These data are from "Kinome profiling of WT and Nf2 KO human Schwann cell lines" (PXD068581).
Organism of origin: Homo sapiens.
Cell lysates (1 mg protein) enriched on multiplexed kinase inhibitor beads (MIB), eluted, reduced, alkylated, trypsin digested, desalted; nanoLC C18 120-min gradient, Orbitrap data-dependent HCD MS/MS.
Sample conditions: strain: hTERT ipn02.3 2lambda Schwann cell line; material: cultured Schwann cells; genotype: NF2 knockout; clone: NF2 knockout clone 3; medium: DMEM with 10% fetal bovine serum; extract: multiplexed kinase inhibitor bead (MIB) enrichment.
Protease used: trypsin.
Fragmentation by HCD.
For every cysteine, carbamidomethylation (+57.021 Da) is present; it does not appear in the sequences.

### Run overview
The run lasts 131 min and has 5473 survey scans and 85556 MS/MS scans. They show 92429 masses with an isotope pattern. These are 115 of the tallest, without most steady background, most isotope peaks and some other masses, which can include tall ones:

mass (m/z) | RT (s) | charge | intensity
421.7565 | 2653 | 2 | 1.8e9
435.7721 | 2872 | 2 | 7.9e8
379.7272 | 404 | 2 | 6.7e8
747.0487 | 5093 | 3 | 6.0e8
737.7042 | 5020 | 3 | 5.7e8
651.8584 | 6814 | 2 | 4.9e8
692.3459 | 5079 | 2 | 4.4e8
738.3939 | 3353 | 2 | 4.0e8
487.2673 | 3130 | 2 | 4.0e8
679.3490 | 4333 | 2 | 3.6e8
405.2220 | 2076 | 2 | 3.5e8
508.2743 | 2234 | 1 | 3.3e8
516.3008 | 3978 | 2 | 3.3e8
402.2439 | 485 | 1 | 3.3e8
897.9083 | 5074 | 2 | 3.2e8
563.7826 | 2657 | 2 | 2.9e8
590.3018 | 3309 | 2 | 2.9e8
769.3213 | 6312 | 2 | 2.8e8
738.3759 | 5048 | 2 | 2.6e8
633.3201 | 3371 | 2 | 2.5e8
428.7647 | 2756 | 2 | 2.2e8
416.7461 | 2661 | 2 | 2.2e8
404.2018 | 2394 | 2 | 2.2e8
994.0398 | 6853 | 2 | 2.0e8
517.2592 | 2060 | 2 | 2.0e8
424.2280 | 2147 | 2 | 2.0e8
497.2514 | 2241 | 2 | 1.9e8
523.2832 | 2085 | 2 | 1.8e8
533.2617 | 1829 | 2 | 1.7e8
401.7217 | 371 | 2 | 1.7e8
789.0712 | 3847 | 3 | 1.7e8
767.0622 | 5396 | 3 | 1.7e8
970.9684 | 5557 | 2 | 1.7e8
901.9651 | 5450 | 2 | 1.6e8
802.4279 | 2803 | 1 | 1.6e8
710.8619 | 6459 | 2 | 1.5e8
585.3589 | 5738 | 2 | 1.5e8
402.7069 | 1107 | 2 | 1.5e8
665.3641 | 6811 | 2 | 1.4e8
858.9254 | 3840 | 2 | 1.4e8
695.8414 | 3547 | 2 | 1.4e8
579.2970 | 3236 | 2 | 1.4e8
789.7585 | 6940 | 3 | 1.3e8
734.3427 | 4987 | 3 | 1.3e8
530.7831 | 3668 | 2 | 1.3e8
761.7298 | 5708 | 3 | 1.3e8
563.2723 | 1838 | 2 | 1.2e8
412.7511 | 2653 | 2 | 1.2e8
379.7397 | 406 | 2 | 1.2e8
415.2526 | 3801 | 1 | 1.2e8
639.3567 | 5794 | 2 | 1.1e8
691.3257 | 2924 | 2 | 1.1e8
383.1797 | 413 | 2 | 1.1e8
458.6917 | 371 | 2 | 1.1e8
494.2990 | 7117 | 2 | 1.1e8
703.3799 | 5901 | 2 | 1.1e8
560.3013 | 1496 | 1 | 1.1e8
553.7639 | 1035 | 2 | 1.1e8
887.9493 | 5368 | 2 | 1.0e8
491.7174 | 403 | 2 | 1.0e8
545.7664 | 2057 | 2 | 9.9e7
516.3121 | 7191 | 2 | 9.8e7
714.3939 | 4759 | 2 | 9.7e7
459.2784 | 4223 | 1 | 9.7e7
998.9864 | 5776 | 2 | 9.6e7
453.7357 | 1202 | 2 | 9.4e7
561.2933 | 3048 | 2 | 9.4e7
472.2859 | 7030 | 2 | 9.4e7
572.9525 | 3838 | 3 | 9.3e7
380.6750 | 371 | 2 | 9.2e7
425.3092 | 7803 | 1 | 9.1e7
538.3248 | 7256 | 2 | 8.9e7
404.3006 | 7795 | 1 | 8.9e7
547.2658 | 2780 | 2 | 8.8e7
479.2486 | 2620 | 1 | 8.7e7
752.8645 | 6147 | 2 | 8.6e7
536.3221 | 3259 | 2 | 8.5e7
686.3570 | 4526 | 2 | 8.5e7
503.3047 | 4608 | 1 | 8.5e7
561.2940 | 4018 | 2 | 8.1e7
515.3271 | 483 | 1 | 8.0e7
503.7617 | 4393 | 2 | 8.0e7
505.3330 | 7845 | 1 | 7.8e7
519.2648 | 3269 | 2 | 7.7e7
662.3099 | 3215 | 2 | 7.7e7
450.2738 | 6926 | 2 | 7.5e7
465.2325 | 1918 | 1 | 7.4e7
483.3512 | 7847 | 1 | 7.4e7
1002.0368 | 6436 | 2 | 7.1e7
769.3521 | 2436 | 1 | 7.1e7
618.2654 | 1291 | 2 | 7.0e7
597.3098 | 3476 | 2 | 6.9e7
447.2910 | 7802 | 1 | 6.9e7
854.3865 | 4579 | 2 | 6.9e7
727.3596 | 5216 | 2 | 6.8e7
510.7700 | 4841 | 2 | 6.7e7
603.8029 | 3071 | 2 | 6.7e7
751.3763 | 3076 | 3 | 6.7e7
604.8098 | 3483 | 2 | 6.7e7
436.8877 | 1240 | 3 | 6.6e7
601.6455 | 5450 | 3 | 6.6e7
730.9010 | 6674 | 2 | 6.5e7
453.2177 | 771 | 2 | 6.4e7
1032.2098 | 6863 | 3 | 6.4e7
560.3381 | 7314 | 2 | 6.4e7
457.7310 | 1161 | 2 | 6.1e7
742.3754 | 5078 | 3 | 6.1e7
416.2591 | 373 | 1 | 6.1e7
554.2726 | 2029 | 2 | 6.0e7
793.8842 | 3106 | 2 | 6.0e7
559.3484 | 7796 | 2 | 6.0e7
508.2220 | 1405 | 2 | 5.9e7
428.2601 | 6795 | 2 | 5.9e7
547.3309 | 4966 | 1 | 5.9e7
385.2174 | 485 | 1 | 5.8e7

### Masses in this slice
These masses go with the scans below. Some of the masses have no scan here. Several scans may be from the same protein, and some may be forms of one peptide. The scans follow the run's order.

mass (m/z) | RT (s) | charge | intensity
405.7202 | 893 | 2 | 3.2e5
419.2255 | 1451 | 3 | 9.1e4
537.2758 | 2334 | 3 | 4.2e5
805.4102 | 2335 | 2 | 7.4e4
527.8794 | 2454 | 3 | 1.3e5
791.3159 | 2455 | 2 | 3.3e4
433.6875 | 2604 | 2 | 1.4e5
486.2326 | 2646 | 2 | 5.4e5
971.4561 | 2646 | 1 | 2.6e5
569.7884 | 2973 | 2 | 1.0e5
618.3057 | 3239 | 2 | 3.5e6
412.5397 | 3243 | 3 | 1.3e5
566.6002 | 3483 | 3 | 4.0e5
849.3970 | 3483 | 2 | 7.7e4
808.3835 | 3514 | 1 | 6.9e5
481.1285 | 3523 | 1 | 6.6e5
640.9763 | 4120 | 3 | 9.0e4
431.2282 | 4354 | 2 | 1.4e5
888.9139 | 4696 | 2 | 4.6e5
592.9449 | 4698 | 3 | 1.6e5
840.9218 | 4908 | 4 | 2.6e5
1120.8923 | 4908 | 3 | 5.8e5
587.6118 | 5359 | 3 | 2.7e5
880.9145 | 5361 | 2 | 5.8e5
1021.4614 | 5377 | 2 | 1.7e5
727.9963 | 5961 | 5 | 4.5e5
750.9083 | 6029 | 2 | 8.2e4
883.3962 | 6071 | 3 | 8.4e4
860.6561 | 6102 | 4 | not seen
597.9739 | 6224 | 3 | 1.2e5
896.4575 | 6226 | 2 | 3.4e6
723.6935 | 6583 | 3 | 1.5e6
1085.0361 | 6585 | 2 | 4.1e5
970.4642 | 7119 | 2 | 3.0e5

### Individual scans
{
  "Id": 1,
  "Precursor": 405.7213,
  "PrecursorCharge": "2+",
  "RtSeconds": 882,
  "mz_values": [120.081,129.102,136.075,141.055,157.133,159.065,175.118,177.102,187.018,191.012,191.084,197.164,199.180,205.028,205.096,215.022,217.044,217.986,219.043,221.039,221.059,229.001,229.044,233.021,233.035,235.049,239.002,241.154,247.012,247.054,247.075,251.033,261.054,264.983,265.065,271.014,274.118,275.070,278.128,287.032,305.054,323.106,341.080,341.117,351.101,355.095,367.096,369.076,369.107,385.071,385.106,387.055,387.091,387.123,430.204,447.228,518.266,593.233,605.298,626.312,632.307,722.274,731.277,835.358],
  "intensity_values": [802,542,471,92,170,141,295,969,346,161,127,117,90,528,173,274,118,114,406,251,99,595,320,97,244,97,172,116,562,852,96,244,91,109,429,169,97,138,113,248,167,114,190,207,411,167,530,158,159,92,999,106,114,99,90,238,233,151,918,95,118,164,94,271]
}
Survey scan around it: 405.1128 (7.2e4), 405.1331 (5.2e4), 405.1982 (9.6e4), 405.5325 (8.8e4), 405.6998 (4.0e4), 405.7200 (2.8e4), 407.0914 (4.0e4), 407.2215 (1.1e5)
Match: LATYTNK
How sure: outside chance
From: Spermine synthase (SMS, P52788), if the peptide is right
Matched peaks:
626.31  y(5)
129.10  y(1)-H2O
157.13  a(2)
136.08  imm. Y

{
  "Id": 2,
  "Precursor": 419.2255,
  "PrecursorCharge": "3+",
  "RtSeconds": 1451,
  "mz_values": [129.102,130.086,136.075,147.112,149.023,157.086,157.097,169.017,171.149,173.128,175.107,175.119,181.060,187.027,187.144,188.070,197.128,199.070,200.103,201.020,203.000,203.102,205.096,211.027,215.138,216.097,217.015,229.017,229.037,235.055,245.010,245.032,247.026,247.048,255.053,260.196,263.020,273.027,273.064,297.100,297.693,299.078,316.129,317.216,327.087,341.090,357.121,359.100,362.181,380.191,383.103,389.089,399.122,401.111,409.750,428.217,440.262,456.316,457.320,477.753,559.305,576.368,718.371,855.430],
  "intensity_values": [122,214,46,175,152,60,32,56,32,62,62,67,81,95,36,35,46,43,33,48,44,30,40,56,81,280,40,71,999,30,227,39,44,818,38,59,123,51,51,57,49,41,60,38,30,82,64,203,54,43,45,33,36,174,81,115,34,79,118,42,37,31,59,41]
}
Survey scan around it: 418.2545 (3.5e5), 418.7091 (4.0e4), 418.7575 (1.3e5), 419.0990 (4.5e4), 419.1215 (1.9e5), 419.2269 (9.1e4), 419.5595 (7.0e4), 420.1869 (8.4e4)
Match: TTVVHNATDGIK
How sure: probable
From: Calcium/calmodulin-dependent protein kinase type II subunit gamma (CAMK2G, Q13555)
Matched peaks:
147.11  y(1)
260.20  y(2)
317.22  y(3)
718.37  y(7)
855.43  y(8)
428.22  y(8)(2+)
477.75  y(9)(2+)
203.10  b(2)
129.10  y(1)-H2O
130.09  y(1)-NH3
175.11  a(2)

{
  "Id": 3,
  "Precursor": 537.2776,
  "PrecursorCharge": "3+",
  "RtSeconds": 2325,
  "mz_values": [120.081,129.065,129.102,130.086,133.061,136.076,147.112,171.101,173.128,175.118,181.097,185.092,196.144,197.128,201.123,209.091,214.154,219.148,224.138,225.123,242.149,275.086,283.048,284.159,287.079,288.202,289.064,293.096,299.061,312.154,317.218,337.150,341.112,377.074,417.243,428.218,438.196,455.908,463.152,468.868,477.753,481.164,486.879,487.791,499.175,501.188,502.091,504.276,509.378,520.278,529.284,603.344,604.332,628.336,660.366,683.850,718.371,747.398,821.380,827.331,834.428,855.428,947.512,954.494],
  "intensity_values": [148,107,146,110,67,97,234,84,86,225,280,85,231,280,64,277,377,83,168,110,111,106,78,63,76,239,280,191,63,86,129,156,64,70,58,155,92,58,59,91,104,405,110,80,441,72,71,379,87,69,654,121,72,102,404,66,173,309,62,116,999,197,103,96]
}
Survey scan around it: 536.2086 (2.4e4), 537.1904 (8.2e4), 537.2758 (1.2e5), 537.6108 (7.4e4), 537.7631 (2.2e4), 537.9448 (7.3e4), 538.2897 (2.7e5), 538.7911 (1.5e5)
Against scan 2, this peptide measures about 354.16 Da heavier. Recurring here: scan 2's y(1), y(3), y(7), y(8), y(8)(2+) and y(9)(2+).
Match: EPQTTVVHNATDGIK
How sure: secure
From: Calcium/calmodulin-dependent protein kinase type II subunit gamma (CAMK2G, Q13555)
Matched peaks:
147.11  y(1)
317.22  y(3)
604.33  y(6)
718.37  y(7)
855.43  y(8)
428.22  y(8)(2+)
954.49  y(9)
477.75  y(9)(2+)
628.34  y(12)(2+)
129.10  y(1)-H2O
130.09  y(1)-NH3
683.85  y(13)-NH3(2+)
209.09  b(2)-H2O
337.15  b(3)-H2O
438.20  b(4)-H2O

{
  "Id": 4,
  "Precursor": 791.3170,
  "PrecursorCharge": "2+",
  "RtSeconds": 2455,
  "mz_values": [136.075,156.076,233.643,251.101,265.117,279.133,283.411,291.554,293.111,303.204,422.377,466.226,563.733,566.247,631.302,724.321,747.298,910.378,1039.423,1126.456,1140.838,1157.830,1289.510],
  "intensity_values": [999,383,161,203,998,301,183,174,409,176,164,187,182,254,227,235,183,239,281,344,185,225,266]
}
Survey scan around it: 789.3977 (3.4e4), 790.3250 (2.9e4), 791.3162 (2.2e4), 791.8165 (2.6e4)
Match: EYYSEADASHCIH
How sure: secure
From: Calcium/calmodulin-dependent protein kinase type II subunit gamma (CAMK2G, Q13555)
Matched peaks:
156.08  y(1)
566.25  y(4)
724.32  y(6)
910.38  y(8)
1039.42  y(9)
1126.46  y(10)
563.73  y(10)(2+)
1289.51  y(11)
293.11  b(2)
265.12  a(2)
251.10  internal YS
136.08  imm. Y

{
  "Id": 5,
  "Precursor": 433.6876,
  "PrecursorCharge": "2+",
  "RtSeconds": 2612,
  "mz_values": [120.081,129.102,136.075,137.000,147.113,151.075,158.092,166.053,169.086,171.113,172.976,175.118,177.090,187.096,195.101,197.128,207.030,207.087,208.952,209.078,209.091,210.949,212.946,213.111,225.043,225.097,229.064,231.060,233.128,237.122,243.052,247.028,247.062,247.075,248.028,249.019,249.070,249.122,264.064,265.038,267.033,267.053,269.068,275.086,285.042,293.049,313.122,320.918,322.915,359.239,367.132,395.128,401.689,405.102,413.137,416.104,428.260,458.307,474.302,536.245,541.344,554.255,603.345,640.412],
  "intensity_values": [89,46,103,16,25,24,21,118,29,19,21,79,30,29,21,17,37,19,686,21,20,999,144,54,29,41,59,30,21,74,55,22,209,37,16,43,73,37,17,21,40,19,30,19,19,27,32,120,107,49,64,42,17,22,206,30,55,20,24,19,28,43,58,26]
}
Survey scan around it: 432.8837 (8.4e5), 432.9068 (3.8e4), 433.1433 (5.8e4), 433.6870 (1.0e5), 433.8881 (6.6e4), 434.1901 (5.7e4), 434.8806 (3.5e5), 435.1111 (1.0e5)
Match: HSTLDFM[+15.9949]
How sure: outside chance
From: Spermine synthase (SMS, P52788), if the peptide is right
Matched peaks:
166.05  y(1)
313.12  y(2)
225.10  b(2)
554.26  b(5)
249.12  y(2)-CH4SO
207.09  b(2)-H2O
536.25  b(5)-H2O
401.69  precursor-CH4SO(2+)
120.08  imm. F

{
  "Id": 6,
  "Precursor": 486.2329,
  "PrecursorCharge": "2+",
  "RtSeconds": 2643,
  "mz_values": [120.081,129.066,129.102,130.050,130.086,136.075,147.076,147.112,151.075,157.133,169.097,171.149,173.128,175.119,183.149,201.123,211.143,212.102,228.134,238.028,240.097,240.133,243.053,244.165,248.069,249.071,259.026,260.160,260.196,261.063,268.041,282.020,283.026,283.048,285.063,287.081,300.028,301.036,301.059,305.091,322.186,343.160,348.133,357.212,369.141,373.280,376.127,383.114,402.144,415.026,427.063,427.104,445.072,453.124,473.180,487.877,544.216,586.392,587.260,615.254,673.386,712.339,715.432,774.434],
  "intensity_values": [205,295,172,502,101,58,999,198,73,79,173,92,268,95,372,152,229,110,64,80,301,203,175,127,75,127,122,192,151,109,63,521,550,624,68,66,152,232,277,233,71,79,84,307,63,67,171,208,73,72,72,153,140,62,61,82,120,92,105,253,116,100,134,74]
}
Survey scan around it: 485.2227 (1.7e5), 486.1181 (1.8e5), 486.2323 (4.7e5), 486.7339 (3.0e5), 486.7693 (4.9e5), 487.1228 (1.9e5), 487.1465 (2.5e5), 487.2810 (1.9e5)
Match: CSGAPAAPLQ
How sure: secure
From: Calcium/calmodulin-dependent protein kinase type II subunit gamma (CAMK2G, Q13555)
Matched peaks:
147.08  y(1)
260.16  y(2)
357.21  y(3)
248.07  b(2)
305.09  b(3)
376.13  b(4)
473.18  b(5)
544.22  b(6)
615.25  b(7)
129.07  y(1)-H2O
130.05  y(1)-NH3
287.08  b(3)-H2O
348.13  a(4)
587.26  a(7)
240.13  internal APA

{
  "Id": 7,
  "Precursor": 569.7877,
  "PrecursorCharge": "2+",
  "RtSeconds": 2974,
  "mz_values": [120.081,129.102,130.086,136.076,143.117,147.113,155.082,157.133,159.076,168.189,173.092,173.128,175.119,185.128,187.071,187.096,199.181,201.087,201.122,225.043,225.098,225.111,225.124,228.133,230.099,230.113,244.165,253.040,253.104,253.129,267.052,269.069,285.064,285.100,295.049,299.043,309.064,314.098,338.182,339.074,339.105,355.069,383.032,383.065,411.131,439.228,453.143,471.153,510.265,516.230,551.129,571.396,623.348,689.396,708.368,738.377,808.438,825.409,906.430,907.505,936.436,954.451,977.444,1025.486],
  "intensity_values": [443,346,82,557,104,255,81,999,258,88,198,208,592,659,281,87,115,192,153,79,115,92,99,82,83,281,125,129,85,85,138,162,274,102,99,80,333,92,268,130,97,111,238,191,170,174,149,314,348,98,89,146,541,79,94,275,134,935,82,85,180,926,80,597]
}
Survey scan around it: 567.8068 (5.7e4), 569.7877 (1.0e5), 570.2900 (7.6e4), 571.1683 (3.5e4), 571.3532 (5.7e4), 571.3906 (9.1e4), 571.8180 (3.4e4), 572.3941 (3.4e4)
Match: LAESDLAYTR
How sure: secure
From: Spermine synthase (SMS, P52788)
Matched peaks:
175.12  y(1)
439.23  y(3)
510.27  y(4)
623.35  y(5)
738.38  y(6)
825.41  y(7)
954.45  y(8)
1025.49  y(9)
185.13  b(2)
516.23  b(5)
936.44  y(8)-H2O
157.13  a(2)
173.09  internal AE-CO
201.09  internal AE
136.08  imm. Y

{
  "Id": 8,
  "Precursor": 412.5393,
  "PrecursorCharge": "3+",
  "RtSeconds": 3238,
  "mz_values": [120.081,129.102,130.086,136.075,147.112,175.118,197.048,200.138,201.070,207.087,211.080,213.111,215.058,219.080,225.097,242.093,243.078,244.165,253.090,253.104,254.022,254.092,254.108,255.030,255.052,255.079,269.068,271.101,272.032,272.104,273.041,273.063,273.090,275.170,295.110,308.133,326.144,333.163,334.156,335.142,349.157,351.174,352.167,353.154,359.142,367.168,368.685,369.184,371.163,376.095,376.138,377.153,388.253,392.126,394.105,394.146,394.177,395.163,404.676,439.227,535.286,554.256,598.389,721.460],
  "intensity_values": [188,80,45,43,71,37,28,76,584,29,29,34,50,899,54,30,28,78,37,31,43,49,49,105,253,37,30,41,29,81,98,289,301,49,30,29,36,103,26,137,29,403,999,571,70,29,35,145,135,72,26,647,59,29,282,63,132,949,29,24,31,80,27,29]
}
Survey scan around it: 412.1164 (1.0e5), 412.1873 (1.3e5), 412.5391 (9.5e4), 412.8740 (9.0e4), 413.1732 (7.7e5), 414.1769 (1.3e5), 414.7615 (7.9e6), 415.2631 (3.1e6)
Match: HSTLDFM[+15.9949]LGAK
How sure: probable
From: Spermine synthase (SMS, P52788)
Matched peaks:
147.11  y(1)
275.17  y(3)
388.25  y(4)
535.29  y(5)
225.10  b(2)
326.14  b(3)
439.23  b(4)
554.26  b(5)
129.10  y(1)-H2O
130.09  y(1)-NH3
200.14  y(2)-H2O
207.09  b(2)-H2O
308.13  b(3)-H2O
120.08  imm. F

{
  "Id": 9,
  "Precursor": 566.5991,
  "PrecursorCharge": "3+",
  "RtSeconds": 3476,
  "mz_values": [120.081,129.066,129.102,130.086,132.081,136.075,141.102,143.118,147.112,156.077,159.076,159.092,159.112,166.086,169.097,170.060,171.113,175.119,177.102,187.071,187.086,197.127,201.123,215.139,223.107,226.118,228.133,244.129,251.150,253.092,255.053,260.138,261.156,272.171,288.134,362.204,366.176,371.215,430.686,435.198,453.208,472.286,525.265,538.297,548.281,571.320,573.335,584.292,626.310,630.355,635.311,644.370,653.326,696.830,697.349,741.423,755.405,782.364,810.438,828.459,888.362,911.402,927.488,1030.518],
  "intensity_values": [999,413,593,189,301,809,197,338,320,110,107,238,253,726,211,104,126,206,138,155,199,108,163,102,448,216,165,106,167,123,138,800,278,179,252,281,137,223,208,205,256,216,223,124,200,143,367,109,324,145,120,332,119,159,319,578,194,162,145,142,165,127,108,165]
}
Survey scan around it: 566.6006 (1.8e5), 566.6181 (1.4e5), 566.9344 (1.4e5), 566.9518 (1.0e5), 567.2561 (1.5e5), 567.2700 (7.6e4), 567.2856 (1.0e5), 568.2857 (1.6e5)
Match: TWQDHGYLATYTNK
How sure: secure
From: Spermine synthase (SMS, P52788)
Matched peaks:
147.11  y(1)
261.16  y(2)
362.20  y(3)
525.27  y(4)
626.31  y(5)
697.35  y(6)
810.44  y(7)
1030.52  y(9)
584.29  y(10)(2+)
288.13  b(2)
888.36  b(7)
129.10  y(1)-H2O
130.09  y(1)-NH3
244.13  y(2)-NH3
696.83  y(12)-H2O(2+)
260.14  a(2)
136.08  imm. Y
159.09  imm. W

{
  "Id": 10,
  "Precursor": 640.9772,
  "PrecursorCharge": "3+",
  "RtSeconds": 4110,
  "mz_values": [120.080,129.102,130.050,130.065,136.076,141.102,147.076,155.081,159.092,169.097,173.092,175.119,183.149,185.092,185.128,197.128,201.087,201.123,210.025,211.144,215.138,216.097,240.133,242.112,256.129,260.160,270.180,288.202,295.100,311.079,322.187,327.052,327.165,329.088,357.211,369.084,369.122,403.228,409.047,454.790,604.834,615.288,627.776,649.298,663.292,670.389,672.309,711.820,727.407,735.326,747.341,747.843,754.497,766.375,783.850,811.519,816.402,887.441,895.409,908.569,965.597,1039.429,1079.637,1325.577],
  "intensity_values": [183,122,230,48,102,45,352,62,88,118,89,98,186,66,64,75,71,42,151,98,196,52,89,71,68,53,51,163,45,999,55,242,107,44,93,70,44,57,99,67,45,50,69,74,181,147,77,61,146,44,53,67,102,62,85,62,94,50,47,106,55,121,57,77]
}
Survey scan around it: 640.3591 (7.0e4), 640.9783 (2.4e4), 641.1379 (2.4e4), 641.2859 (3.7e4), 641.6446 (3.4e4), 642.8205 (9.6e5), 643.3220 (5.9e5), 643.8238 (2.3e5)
Compared with scan 6, this peptide measures about 949.46 Da heavier. The peaks in common include that scan's y(1), y(2) and y(3). Moved by the same mass: that scan's b(4) to 1325.58 (b(11) here).
Match: WLNVHYHCSGAPAAPLQ
How sure: probable
From: Calcium/calmodulin-dependent protein kinase type II subunit gamma (CAMK2G, Q13555)
Matched peaks:
147.08  y(1)
260.16  y(2)
357.21  y(3)
627.78  b(10)(2+)
1325.58  b(11)
663.29  b(11)(2+)
711.82  b(12)(2+)
747.34  b(13)(2+)
130.05  y(1)-NH3
136.08  imm. Y
159.09  imm. W
747.84  b(13)(2+)+i

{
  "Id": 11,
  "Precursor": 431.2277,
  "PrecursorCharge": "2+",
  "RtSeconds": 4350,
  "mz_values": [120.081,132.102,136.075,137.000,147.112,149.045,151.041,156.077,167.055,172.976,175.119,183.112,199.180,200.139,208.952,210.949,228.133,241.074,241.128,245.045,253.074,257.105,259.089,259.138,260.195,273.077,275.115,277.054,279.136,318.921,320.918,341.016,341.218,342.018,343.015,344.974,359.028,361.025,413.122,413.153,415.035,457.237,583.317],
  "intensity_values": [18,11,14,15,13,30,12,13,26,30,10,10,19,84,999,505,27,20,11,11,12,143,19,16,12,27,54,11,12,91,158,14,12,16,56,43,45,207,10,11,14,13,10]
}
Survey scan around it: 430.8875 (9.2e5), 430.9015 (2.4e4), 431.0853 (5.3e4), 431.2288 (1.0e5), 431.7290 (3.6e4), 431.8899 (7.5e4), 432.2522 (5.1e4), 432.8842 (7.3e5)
Match: NLINQM[+15.9949]L
How sure: uncertain
From: Calcium/calmodulin-dependent protein kinase type II subunit gamma (CAMK2G, Q13555) (or a close relative), if the peptide is right
Matched peaks:
132.10  y(1)
279.14  y(2)
228.13  b(2)
341.22  b(3)
583.32  b(5)
457.24  y(4)-CH4SO
200.14  a(2)

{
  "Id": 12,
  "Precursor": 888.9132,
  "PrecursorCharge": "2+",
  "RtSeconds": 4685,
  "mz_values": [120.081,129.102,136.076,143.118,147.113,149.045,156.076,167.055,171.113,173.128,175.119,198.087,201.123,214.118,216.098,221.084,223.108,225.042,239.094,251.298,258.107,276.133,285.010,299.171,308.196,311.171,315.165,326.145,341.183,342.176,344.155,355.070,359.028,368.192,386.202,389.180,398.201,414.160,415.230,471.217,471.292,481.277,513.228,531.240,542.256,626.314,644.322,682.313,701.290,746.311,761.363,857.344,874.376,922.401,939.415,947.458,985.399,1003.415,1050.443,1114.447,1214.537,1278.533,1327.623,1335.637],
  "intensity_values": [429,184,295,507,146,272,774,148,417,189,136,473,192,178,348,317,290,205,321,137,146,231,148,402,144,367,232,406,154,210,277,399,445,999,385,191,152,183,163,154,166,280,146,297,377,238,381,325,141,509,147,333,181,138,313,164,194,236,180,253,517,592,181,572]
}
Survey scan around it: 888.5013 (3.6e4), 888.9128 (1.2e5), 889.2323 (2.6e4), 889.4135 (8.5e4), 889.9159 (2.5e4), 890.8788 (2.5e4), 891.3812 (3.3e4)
Match: GLQSIFQEQGM[+15.9949]AESVH
How sure: secure
From: Spermine synthase (SMS, P52788)
Matched peaks:
156.08  y(1)
342.18  y(3)
471.22  y(4)
542.26  y(5)
746.31  y(7)
874.38  y(8)
1003.42  y(9)
1278.53  y(11)
171.11  b(2)
299.17  b(3)
386.20  b(4)
682.31  y(7)-CH4SO
857.34  y(8)-NH3
939.42  y(9)-CH4SO
985.40  y(9)-H2O
1114.45  y(10)-NH3
1214.54  y(11)-CH4SO
1327.62  y(12)-CH4SO
368.19  b(4)-H2O
481.28  b(5)-H2O
143.12  a(2)
120.08  imm. F

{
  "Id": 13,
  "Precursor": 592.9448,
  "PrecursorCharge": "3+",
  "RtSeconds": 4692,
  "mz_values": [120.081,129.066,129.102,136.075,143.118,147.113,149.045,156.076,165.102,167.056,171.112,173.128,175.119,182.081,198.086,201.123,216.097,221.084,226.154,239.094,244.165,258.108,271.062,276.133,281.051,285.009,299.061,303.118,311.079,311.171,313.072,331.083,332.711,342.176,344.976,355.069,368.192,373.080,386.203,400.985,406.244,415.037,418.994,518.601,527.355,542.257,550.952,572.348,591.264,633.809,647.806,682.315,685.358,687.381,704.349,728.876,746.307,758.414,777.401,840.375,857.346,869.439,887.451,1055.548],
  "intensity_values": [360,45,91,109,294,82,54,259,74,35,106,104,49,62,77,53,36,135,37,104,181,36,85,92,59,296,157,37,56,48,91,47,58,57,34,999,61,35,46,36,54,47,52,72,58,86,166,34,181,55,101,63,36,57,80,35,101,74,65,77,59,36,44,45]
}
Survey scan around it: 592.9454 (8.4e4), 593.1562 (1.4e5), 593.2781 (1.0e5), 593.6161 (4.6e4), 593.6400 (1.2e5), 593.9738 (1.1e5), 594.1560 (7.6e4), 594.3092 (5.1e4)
Same neutral mass as scan 12, in a different charge state and at about the same time. Shared peaks include that scan's b(2), b(4), y(1), y(3), y(5) and y(7).
Match: GLQSIFQEQGM[+15.9949]AESVH
How sure: favoured
From: Spermine synthase (SMS, P52788), if the peptide is right
Matched peaks:
156.08  y(1)
342.18  y(3)
542.26  y(5)
746.31  y(7)
171.11  b(2)
386.20  b(4)
682.32  y(7)-CH4SO
857.35  y(8)-NH3
368.19  b(4)-H2O
143.12  a(2)
120.08  imm. F

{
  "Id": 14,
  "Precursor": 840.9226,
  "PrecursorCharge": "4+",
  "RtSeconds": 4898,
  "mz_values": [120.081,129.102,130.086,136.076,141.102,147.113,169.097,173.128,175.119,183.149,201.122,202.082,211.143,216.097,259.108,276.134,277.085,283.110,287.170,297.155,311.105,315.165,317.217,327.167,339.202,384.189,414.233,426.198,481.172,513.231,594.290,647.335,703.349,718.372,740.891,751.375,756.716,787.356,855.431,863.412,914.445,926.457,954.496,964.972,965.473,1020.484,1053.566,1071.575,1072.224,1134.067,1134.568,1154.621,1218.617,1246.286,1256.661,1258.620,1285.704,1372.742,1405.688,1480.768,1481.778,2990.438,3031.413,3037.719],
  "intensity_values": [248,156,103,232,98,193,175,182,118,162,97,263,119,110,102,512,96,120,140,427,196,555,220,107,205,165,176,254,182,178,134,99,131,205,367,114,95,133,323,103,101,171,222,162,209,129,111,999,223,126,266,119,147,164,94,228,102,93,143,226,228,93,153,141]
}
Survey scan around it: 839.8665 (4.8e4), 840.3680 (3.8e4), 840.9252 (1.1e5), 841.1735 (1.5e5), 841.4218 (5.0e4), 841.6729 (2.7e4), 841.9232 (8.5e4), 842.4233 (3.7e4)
Compared with scan 3, this peptide measures about 1750.85 Da heavier. Shared peaks include scan 3's y(1), y(3), y(7), y(8) and y(9).
Match: NSLVSPAQEPAPLQTAM[+15.9949]EPQTTVVHNATDGIK
How sure: probable
From: Calcium/calmodulin-dependent protein kinase type II subunit gamma (CAMK2G, Q13555)
Matched peaks:
147.11  y(1)
317.22  y(3)
718.37  y(7)
855.43  y(8)
954.50  y(9)
1053.57  y(10)
1154.62  y(11)
1480.77  y(14)
740.89  y(14)(2+)
914.45  y(17)(2+)
964.97  y(18)(2+)
1134.07  y(21)(2+)
202.08  b(2)
315.17  b(3)
414.23  b(4)
926.46  b(9)
129.10  y(1)-H2O
130.09  y(1)-NH3
1020.48  y(19)-NH3(2+)
297.16  b(3)-H2O
1405.69  b(27)-H2O(2+)
287.17  a(3)
327.17  internal PQT
339.20  internal PLQ
384.19  internal SPAQ
426.20  internal PAQE
594.29  internal PAQEPA
965.47  y(18)(2+)+i
1134.57  y(21)(2+)+i
1481.78  y(14)+i

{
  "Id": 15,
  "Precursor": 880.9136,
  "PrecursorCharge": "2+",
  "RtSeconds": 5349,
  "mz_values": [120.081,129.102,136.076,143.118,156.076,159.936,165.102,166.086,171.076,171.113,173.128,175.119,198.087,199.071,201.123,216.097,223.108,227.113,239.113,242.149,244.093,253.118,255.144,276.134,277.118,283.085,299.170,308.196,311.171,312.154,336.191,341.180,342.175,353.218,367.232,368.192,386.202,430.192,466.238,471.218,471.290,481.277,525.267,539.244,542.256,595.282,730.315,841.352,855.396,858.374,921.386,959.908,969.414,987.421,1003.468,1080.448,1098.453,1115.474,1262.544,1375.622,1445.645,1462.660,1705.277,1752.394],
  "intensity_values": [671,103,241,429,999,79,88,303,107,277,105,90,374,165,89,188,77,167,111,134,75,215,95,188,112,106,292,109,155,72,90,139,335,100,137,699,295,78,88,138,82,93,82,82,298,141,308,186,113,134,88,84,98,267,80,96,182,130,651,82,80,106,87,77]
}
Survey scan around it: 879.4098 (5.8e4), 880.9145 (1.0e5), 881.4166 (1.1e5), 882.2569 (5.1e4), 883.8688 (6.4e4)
Compared with scan 12, the neutral mass is about 16.00 Da lighter. The peaks in common include scan 12's b(2), b(3), b(4), y(1), y(3), y(4) and y(5). Shifted by that mass: that scan's y(7) to 730.32, y(8) to 858.37, y(9) to 987.42, y(11) to 1262.54.
Match: GLQSIFQEQGMAESVH
How sure: secure
From: Spermine synthase (SMS, P52788)
Matched peaks:
156.08  y(1)
255.14  y(2)
342.18  y(3)
471.22  y(4)
542.26  y(5)
730.32  y(7)
858.37  y(8)
987.42  y(9)
1115.47  y(10)
1262.54  y(11)
1375.62  y(12)
1462.66  y(13)
171.11  b(2)
299.17  b(3)
386.20  b(4)
841.35  y(8)-NH3
969.41  y(9)-H2O
1098.45  y(10)-NH3
368.19  b(4)-H2O
481.28  b(5)-H2O
143.12  a(2)
173.13  internal SI-CO
198.09  internal QS-H2O
201.12  internal SI
216.10  internal QS
242.15  internal LQ
276.13  internal FQ
120.08  imm. F

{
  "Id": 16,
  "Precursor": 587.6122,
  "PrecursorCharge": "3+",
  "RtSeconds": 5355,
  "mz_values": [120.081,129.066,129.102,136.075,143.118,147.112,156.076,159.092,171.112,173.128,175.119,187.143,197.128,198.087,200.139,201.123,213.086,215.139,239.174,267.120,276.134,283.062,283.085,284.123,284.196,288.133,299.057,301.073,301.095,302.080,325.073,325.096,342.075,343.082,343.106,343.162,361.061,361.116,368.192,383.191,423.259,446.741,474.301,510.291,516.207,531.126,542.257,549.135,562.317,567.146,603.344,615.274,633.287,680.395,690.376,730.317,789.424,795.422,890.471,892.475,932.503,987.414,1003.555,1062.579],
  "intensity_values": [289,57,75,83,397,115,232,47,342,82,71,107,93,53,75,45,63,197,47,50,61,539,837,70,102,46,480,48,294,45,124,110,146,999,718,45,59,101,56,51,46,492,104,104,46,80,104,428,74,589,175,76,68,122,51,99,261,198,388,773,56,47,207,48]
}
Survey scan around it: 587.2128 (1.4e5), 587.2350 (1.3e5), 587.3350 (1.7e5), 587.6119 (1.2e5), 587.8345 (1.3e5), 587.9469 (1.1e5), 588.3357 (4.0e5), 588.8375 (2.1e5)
The same neutral mass as scan 15, in a different charge state and at about the same time. Shared peaks include scan 15's b(2), y(1), y(5), y(7) and y(9).
Match: GLQSIFQEQGMAESVH
How sure: uncertain
From: Spermine synthase (SMS, P52788), if the peptide is right
Matched peaks:
156.08  y(1)
542.26  y(5)
730.32  y(7)
987.41  y(9)
171.11  b(2)
368.19  b(4)-H2O
143.12  a(2)
120.08  imm. F

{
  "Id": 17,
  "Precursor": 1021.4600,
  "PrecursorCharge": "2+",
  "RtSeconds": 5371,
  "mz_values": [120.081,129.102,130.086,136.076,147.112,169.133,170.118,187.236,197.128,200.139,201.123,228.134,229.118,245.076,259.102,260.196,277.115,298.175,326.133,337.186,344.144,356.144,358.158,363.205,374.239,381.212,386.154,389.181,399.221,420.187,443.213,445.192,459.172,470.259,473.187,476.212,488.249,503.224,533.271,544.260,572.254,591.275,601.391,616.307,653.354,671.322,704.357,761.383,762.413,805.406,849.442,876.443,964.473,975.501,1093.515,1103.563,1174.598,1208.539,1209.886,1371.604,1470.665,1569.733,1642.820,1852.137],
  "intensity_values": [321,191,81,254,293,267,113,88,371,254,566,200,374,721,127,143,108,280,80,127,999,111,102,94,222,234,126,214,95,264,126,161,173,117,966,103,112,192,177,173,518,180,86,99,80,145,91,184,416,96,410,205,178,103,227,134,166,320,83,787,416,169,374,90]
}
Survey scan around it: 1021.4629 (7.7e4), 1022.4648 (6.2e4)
Match: DIDEVVYDEDSPYQNIK
How sure: secure
From: Spermine synthase (SMS, P52788)
Matched peaks:
147.11  y(1)
260.20  y(2)
374.24  y(3)
762.41  y(6)
849.44  y(7)
964.47  y(8)
1093.52  y(9)
1208.54  y(10)
1371.60  y(11)
1470.67  y(12)
1569.73  y(13)
229.12  b(2)
344.14  b(3)
473.19  b(4)
572.25  b(5)
671.32  b(6)
129.10  y(1)-H2O
130.09  y(1)-NH3
326.13  b(3)-H2O
201.12  a(2)
445.19  a(4)
544.26  a(5)
200.14  internal NI-CO
228.13  internal NI
245.08  internal DE
358.16  internal IDE
389.18  internal PYQ
443.21  internal DEVV
476.21  internal SPYQ
503.22  internal PYQN
616.31  internal PYQNI
136.08  imm. Y

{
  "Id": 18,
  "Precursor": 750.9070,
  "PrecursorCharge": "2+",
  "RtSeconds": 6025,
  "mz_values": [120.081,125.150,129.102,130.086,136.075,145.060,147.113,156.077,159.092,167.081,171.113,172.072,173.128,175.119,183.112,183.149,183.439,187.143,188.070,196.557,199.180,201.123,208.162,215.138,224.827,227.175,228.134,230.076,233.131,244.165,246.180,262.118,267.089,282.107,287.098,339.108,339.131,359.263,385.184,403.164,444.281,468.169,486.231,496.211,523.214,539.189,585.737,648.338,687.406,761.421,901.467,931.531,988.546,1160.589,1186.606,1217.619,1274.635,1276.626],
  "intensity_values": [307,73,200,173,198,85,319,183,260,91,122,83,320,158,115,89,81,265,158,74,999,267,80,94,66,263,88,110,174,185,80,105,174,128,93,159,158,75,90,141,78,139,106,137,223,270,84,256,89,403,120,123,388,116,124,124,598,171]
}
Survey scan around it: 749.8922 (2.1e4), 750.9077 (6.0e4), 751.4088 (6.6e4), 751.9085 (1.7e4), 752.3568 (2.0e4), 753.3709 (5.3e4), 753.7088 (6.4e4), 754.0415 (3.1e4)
Match: ILGGGDGGILCEIVK
How sure: secure
From: Spermine synthase (SMS, P52788)
Matched peaks:
147.11  y(1)
246.18  y(2)
359.26  y(3)
648.34  y(5)
761.42  y(6)
931.53  y(8)
988.55  y(9)
1160.59  y(11)
1217.62  y(12)
1274.64  y(13)
227.18  b(2)
129.10  y(1)-H2O
130.09  y(1)-NH3
199.18  a(2)
172.07  internal GGG
228.13  internal LGG
230.08  internal GGD
287.10  internal GGGD
403.16  internal LCE

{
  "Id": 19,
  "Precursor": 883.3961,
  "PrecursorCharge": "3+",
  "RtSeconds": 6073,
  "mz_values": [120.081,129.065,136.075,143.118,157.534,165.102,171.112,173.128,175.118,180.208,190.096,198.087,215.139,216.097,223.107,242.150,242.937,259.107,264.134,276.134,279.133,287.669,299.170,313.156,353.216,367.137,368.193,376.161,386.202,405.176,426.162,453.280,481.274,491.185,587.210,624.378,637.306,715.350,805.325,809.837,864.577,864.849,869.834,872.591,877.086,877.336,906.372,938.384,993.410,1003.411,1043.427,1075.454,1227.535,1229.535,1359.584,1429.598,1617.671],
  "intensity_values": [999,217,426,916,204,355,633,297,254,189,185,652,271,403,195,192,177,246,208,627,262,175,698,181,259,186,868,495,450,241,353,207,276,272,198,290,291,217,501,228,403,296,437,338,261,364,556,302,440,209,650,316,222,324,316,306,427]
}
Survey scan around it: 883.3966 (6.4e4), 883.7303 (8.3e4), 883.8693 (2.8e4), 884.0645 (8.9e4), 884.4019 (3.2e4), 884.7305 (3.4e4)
Compared with scan 15, this peptide measures about 887.35 Da heavier. Shared peaks include scan 15's b(2), b(3) and b(4). Shifted by that mass: that scan's y(1) to 1043.43 (y(8) here), y(3) to 1229.54 (y(10) here), y(5) to 1429.60 (y(12) here), y(7) to 1617.67 (y(14) here).
Match: GLQSIFQEQGMAESVHTWQDHGY
How sure: secure
From: Spermine synthase (SMS, P52788)
Matched peaks:
376.16  y(3)
491.19  y(4)
805.33  y(6)
906.37  y(7)
1043.43  y(8)
1229.54  y(10)
1429.60  y(12)
1617.67  y(14)
1075.45  y(18)(2+)
171.11  b(2)
299.17  b(3)
386.20  b(4)
864.85  y(15)-NH3(2+)
993.41  y(17)-NH3(2+)
368.19  b(4)-H2O
481.27  b(5)-H2O
143.12  a(2)
198.09  internal QS-H2O
216.10  internal QS
242.15  internal LQ
276.13  internal FQ
405.18  internal FQE
120.08  imm. F
136.08  imm. Y

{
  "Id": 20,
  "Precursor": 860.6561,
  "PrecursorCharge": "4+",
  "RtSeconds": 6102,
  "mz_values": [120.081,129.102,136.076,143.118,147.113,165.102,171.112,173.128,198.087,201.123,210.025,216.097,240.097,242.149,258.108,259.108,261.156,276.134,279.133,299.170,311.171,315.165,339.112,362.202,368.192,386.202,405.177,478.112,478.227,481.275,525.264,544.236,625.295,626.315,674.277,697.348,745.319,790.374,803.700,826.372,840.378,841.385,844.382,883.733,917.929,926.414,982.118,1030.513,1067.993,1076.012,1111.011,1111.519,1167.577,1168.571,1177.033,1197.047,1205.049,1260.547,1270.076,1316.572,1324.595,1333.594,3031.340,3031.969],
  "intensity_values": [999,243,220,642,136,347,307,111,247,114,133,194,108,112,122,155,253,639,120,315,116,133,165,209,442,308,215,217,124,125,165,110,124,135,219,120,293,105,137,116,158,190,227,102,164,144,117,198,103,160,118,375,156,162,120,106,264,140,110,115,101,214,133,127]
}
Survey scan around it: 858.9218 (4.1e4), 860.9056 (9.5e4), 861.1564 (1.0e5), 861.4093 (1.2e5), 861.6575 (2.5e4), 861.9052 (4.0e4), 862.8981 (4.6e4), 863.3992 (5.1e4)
Against scan 19, this peptide measures about 791.43 Da heavier. The peaks in common include scan 19's b(2), b(3) and b(4). Moved by the same mass: scan 19's y(3) to 1167.58 (y(10) here).
Match: GLQSIFQEQGMAESVHTWQDHGYLATYTNK
How sure: secure
From: Spermine synthase (SMS, P52788)
Matched peaks:
147.11  y(1)
261.16  y(2)
362.20  y(3)
525.26  y(4)
626.32  y(5)
697.35  y(6)
1030.51  y(9)
1167.58  y(10)
917.93  y(15)(2+)
1111.01  y(19)(2+)
1205.05  y(21)(2+)
803.70  y(21)(3+)
1333.59  y(23)(2+)
171.11  b(2)
299.17  b(3)
386.20  b(4)
129.10  y(1)-H2O
1324.60  y(23)-H2O(2+)
368.19  b(4)-H2O
481.28  b(5)-H2O
143.12  a(2)
173.13  internal SI-CO
198.09  internal QS-H2O
201.12  internal SI
216.10  internal QS
240.10  internal QE-H2O
242.15  internal LQ
258.11  internal QE
276.13  internal FQ
405.18  internal FQE
120.08  imm. F
136.08  imm. Y
1168.57  y(10)+i

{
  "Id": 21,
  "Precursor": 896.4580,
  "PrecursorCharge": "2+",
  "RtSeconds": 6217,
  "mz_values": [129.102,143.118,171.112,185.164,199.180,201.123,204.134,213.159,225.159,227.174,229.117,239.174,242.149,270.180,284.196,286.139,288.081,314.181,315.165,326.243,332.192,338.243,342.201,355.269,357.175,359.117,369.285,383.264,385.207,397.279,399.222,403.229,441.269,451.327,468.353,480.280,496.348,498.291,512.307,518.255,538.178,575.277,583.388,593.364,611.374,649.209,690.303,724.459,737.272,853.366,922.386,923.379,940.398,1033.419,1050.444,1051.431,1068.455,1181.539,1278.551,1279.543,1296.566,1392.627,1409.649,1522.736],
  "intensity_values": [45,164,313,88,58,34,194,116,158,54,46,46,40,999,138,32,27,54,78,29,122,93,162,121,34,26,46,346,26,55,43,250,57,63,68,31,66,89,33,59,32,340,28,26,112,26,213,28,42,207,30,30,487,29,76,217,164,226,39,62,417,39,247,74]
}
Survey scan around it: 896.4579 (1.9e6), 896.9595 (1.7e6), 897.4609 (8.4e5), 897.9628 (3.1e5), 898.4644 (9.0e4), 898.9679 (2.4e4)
Match: GLVLLDLQSYDGDAQGK
How sure: secure
From: Spermine synthase (SMS, P52788)
Matched peaks:
204.13  y(2)
332.19  y(3)
403.23  y(4)
518.26  y(5)
575.28  y(6)
690.30  y(7)
853.37  y(8)
940.40  y(9)
1068.46  y(10)
1181.54  y(11)
1296.57  y(12)
1409.65  y(13)
1522.74  y(14)
171.11  b(2)
270.18  b(3)
383.26  b(4)
496.35  b(5)
611.37  b(6)
724.46  b(7)
129.10  y(1)-H2O
314.18  y(3)-H2O
315.17  y(3)-NH3
922.39  y(9)-H2O
923.38  y(9)-NH3
1050.44  y(10)-H2O
1051.43  y(10)-NH3
1278.55  y(12)-H2O
1279.54  y(12)-NH3
1392.63  y(13)-NH3
593.36  b(6)-H2O
143.12  a(2)
355.27  a(4)
468.35  a(5)
185.16  internal LV-CO
199.18  internal LL-CO
201.12  internal LD-CO
213.16  internal LV
227.17  internal LL
229.12  internal LD
242.15  internal LQ
288.08  internal DGD
326.24  internal LVL
342.20  internal LLD
357.18  internal DLQ
359.12  internal DGDA
441.27  internal VLLD

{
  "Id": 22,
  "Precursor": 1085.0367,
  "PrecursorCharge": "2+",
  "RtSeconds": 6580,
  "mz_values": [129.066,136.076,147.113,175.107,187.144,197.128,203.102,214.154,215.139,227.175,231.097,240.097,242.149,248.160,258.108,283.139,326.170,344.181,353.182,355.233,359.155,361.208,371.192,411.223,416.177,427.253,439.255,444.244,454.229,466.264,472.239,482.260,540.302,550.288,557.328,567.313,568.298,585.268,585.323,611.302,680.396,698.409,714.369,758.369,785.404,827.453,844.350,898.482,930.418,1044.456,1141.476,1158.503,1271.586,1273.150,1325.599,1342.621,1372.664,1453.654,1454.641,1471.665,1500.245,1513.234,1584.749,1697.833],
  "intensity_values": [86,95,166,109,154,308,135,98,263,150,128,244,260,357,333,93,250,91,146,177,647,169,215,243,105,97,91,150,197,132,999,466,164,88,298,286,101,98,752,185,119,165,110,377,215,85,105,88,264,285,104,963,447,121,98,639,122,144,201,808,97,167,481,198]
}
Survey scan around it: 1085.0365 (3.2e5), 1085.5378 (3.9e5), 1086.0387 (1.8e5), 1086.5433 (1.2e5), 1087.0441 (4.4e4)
Match: ITEQLIEAINNGDFEAYTK
How sure: secure
From: Calcium/calmodulin-dependent protein kinase type II subunit gamma (CAMK2G, Q13555)
Matched peaks:
147.11  y(1)
248.16  y(2)
411.22  y(3)
482.26  y(4)
611.30  y(5)
758.37  y(6)
930.42  y(8)
1044.46  y(9)
1158.50  y(10)
1271.59  y(11)
1342.62  y(12)
1471.67  y(13)
1584.75  y(14)
1697.83  y(15)
215.14  b(2)
344.18  b(3)
472.24  b(4)
585.32  b(5)
698.41  b(6)
827.45  b(7)
898.48  b(8)
1141.48  y(10)-NH3
1325.60  y(12)-NH3
1453.65  y(13)-H2O
1454.64  y(13)-NH3
197.13  b(2)-H2O
326.17  b(3)-H2O
454.23  b(4)-H2O
567.31  b(5)-H2O
568.30  b(5)-NH3
680.40  b(6)-H2O
187.14  a(2)
444.24  a(4)
557.33  a(5)
203.10  internal TE-CO
214.15  internal QL-CO
227.18  internal LI
231.10  internal TE
240.10  internal EQ-H2O
242.15  internal QL
258.11  internal EQ
353.18  internal EQL-H2O
355.23  internal QLI
359.16  internal TEQ
371.19  internal EQL
427.25  internal LIEA
136.08  imm. Y

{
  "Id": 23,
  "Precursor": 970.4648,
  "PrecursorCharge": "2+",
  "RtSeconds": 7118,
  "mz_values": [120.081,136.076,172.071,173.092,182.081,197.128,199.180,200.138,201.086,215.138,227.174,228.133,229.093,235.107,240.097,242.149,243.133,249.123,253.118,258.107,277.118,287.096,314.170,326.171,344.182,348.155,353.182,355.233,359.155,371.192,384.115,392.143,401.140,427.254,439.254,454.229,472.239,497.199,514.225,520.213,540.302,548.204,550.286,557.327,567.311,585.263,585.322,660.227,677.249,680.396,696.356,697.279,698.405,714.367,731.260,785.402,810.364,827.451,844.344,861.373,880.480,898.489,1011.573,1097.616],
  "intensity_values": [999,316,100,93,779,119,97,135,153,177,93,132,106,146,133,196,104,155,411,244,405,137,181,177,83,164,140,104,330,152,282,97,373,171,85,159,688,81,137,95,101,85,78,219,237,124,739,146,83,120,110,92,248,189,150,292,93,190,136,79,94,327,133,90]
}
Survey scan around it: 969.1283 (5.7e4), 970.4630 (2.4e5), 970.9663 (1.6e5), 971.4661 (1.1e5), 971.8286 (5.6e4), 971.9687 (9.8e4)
Relative to scan 22, this peptide measures about 229.14 Da lighter. Shared peaks include that scan's b(2), b(3), b(4), b(5), b(6), b(7) and b(8). Moved by the same mass: that scan's y(3) to 182.08 (y(1) here), y(4) to 253.12 (y(2) here).
Match: ITEQLIEAINNGDFEAY
How sure: secure
From: Calcium/calmodulin-dependent protein kinase type II subunit gamma (CAMK2G, Q13555)
Matched peaks:
182.08  y(1)
253.12  y(2)
215.14  b(2)
344.18  b(3)
472.24  b(4)
585.32  b(5)
698.41  b(6)
827.45  b(7)
898.49  b(8)
1011.57  b(9)
235.11  y(2)-H2O
197.13  b(2)-H2O
326.17  b(3)-H2O
454.23  b(4)-H2O
567.31  b(5)-H2O
680.40  b(6)-H2O
880.48  b(8)-H2O
557.33  a(5)
172.07  internal NG
173.09  internal EA-CO
199.18  internal LI-CO
200.14  internal IN-CO
201.09  internal EA
227.17  internal LI
228.13  internal IN
229.09  internal NN
240.10  internal EQ-H2O
242.15  internal QL
243.13  internal IE
249.12  internal FE-CO
258.11  internal EQ
277.12  internal FE
287.10  internal NGD
314.17  internal IEA
348.16  internal FEA
353.18  internal EQL-H2O
355.23  internal QLI
359.16  internal TEQ
371.19  internal EQL
392.14  internal DFE
401.14  internal NNGD
427.25  internal LIEA
120.08  imm. F
136.08  imm. Y

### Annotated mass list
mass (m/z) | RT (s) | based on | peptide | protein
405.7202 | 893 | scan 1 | LATYTNK (only a guess) | SMS, if the peptide is right
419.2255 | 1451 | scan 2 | TTVVHNATDGIK | CAMK2G
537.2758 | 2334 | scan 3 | EPQTTVVHNATDGIK | CAMK2G
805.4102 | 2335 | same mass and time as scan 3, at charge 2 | EPQTTVVHNATDGIK | CAMK2G
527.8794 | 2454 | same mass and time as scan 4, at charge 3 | EYYSEADASHCIH | CAMK2G
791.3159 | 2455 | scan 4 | EYYSEADASHCIH | CAMK2G
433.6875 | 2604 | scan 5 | HSTLDFM[+15.9949] (only a guess) | SMS, if the peptide is right
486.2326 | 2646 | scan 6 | CSGAPAAPLQ | CAMK2G
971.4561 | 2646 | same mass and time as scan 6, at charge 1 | CSGAPAAPLQ | CAMK2G
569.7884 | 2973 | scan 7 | LAESDLAYTR | SMS
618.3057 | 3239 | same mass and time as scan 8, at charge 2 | HSTLDFM[+15.9949]LGAK | SMS
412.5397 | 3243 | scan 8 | HSTLDFM[+15.9949]LGAK | SMS
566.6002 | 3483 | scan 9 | TWQDHGYLATYTNK | SMS
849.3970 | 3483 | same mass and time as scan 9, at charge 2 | TWQDHGYLATYTNK | SMS
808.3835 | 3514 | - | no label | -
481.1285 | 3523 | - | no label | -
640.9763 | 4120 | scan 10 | WLNVHYHCSGAPAAPLQ | CAMK2G
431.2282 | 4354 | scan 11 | NLINQM[+15.9949]L (only a guess) | CAMK2G (or a close relative), if the peptide is right
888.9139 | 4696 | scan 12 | GLQSIFQEQGM[+15.9949]AESVH | SMS
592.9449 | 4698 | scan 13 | GLQSIFQEQGM[+15.9949]AESVH (uncertain) | SMS, if the peptide is right
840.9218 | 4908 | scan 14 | NSLVSPAQEPAPLQTAM[+15.9949]EPQTTVVHNATDGIK | CAMK2G
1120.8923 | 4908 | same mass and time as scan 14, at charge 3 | NSLVSPAQEPAPLQTAM[+15.9949]EPQTTVVHNATDGIK | CAMK2G
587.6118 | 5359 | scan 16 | GLQSIFQEQGMAESVH (uncertain) | SMS, if the peptide is right
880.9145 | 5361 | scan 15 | GLQSIFQEQGMAESVH | SMS
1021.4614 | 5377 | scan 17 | DIDEVVYDEDSPYQNIK | SMS
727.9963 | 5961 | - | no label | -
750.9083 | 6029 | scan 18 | ILGGGDGGILCEIVK | SMS
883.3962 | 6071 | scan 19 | GLQSIFQEQGMAESVHTWQDHGY | SMS
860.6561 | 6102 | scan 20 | GLQSIFQEQGMAESVHTWQDHGYLATYTNK | SMS
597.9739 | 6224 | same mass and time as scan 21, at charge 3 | GLVLLDLQSYDGDAQGK | SMS
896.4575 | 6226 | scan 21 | GLVLLDLQSYDGDAQGK | SMS
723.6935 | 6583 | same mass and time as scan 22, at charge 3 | ITEQLIEAINNGDFEAYTK | CAMK2G
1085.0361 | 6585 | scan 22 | ITEQLIEAINNGDFEAYTK | CAMK2G
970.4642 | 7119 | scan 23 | ITEQLIEAINNGDFEAY | CAMK2G

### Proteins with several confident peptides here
- Scans 2, 3, 4, 6, 10, 14, 22 and 23: 8 peptides of Calcium/calmodulin-dependent protein kinase type II subunit gamma (CAMK2G, Q13555). These scans cover residues 106-118, 348-379, 433-451 and 542-558 of its 558 residues. Scan 11 may belong here too.
- Scans 7, 8, 9, 12, 15, 17, 18, 19, 20 and 21: 9 peptides of Spermine synthase (SMS, P52788). These scans cover residues 6-16, 25-54, 67-83, 135-151, 170-179 and 196-210 of its 366 residues. Scans 1, 5, 13 and 16 may belong here too.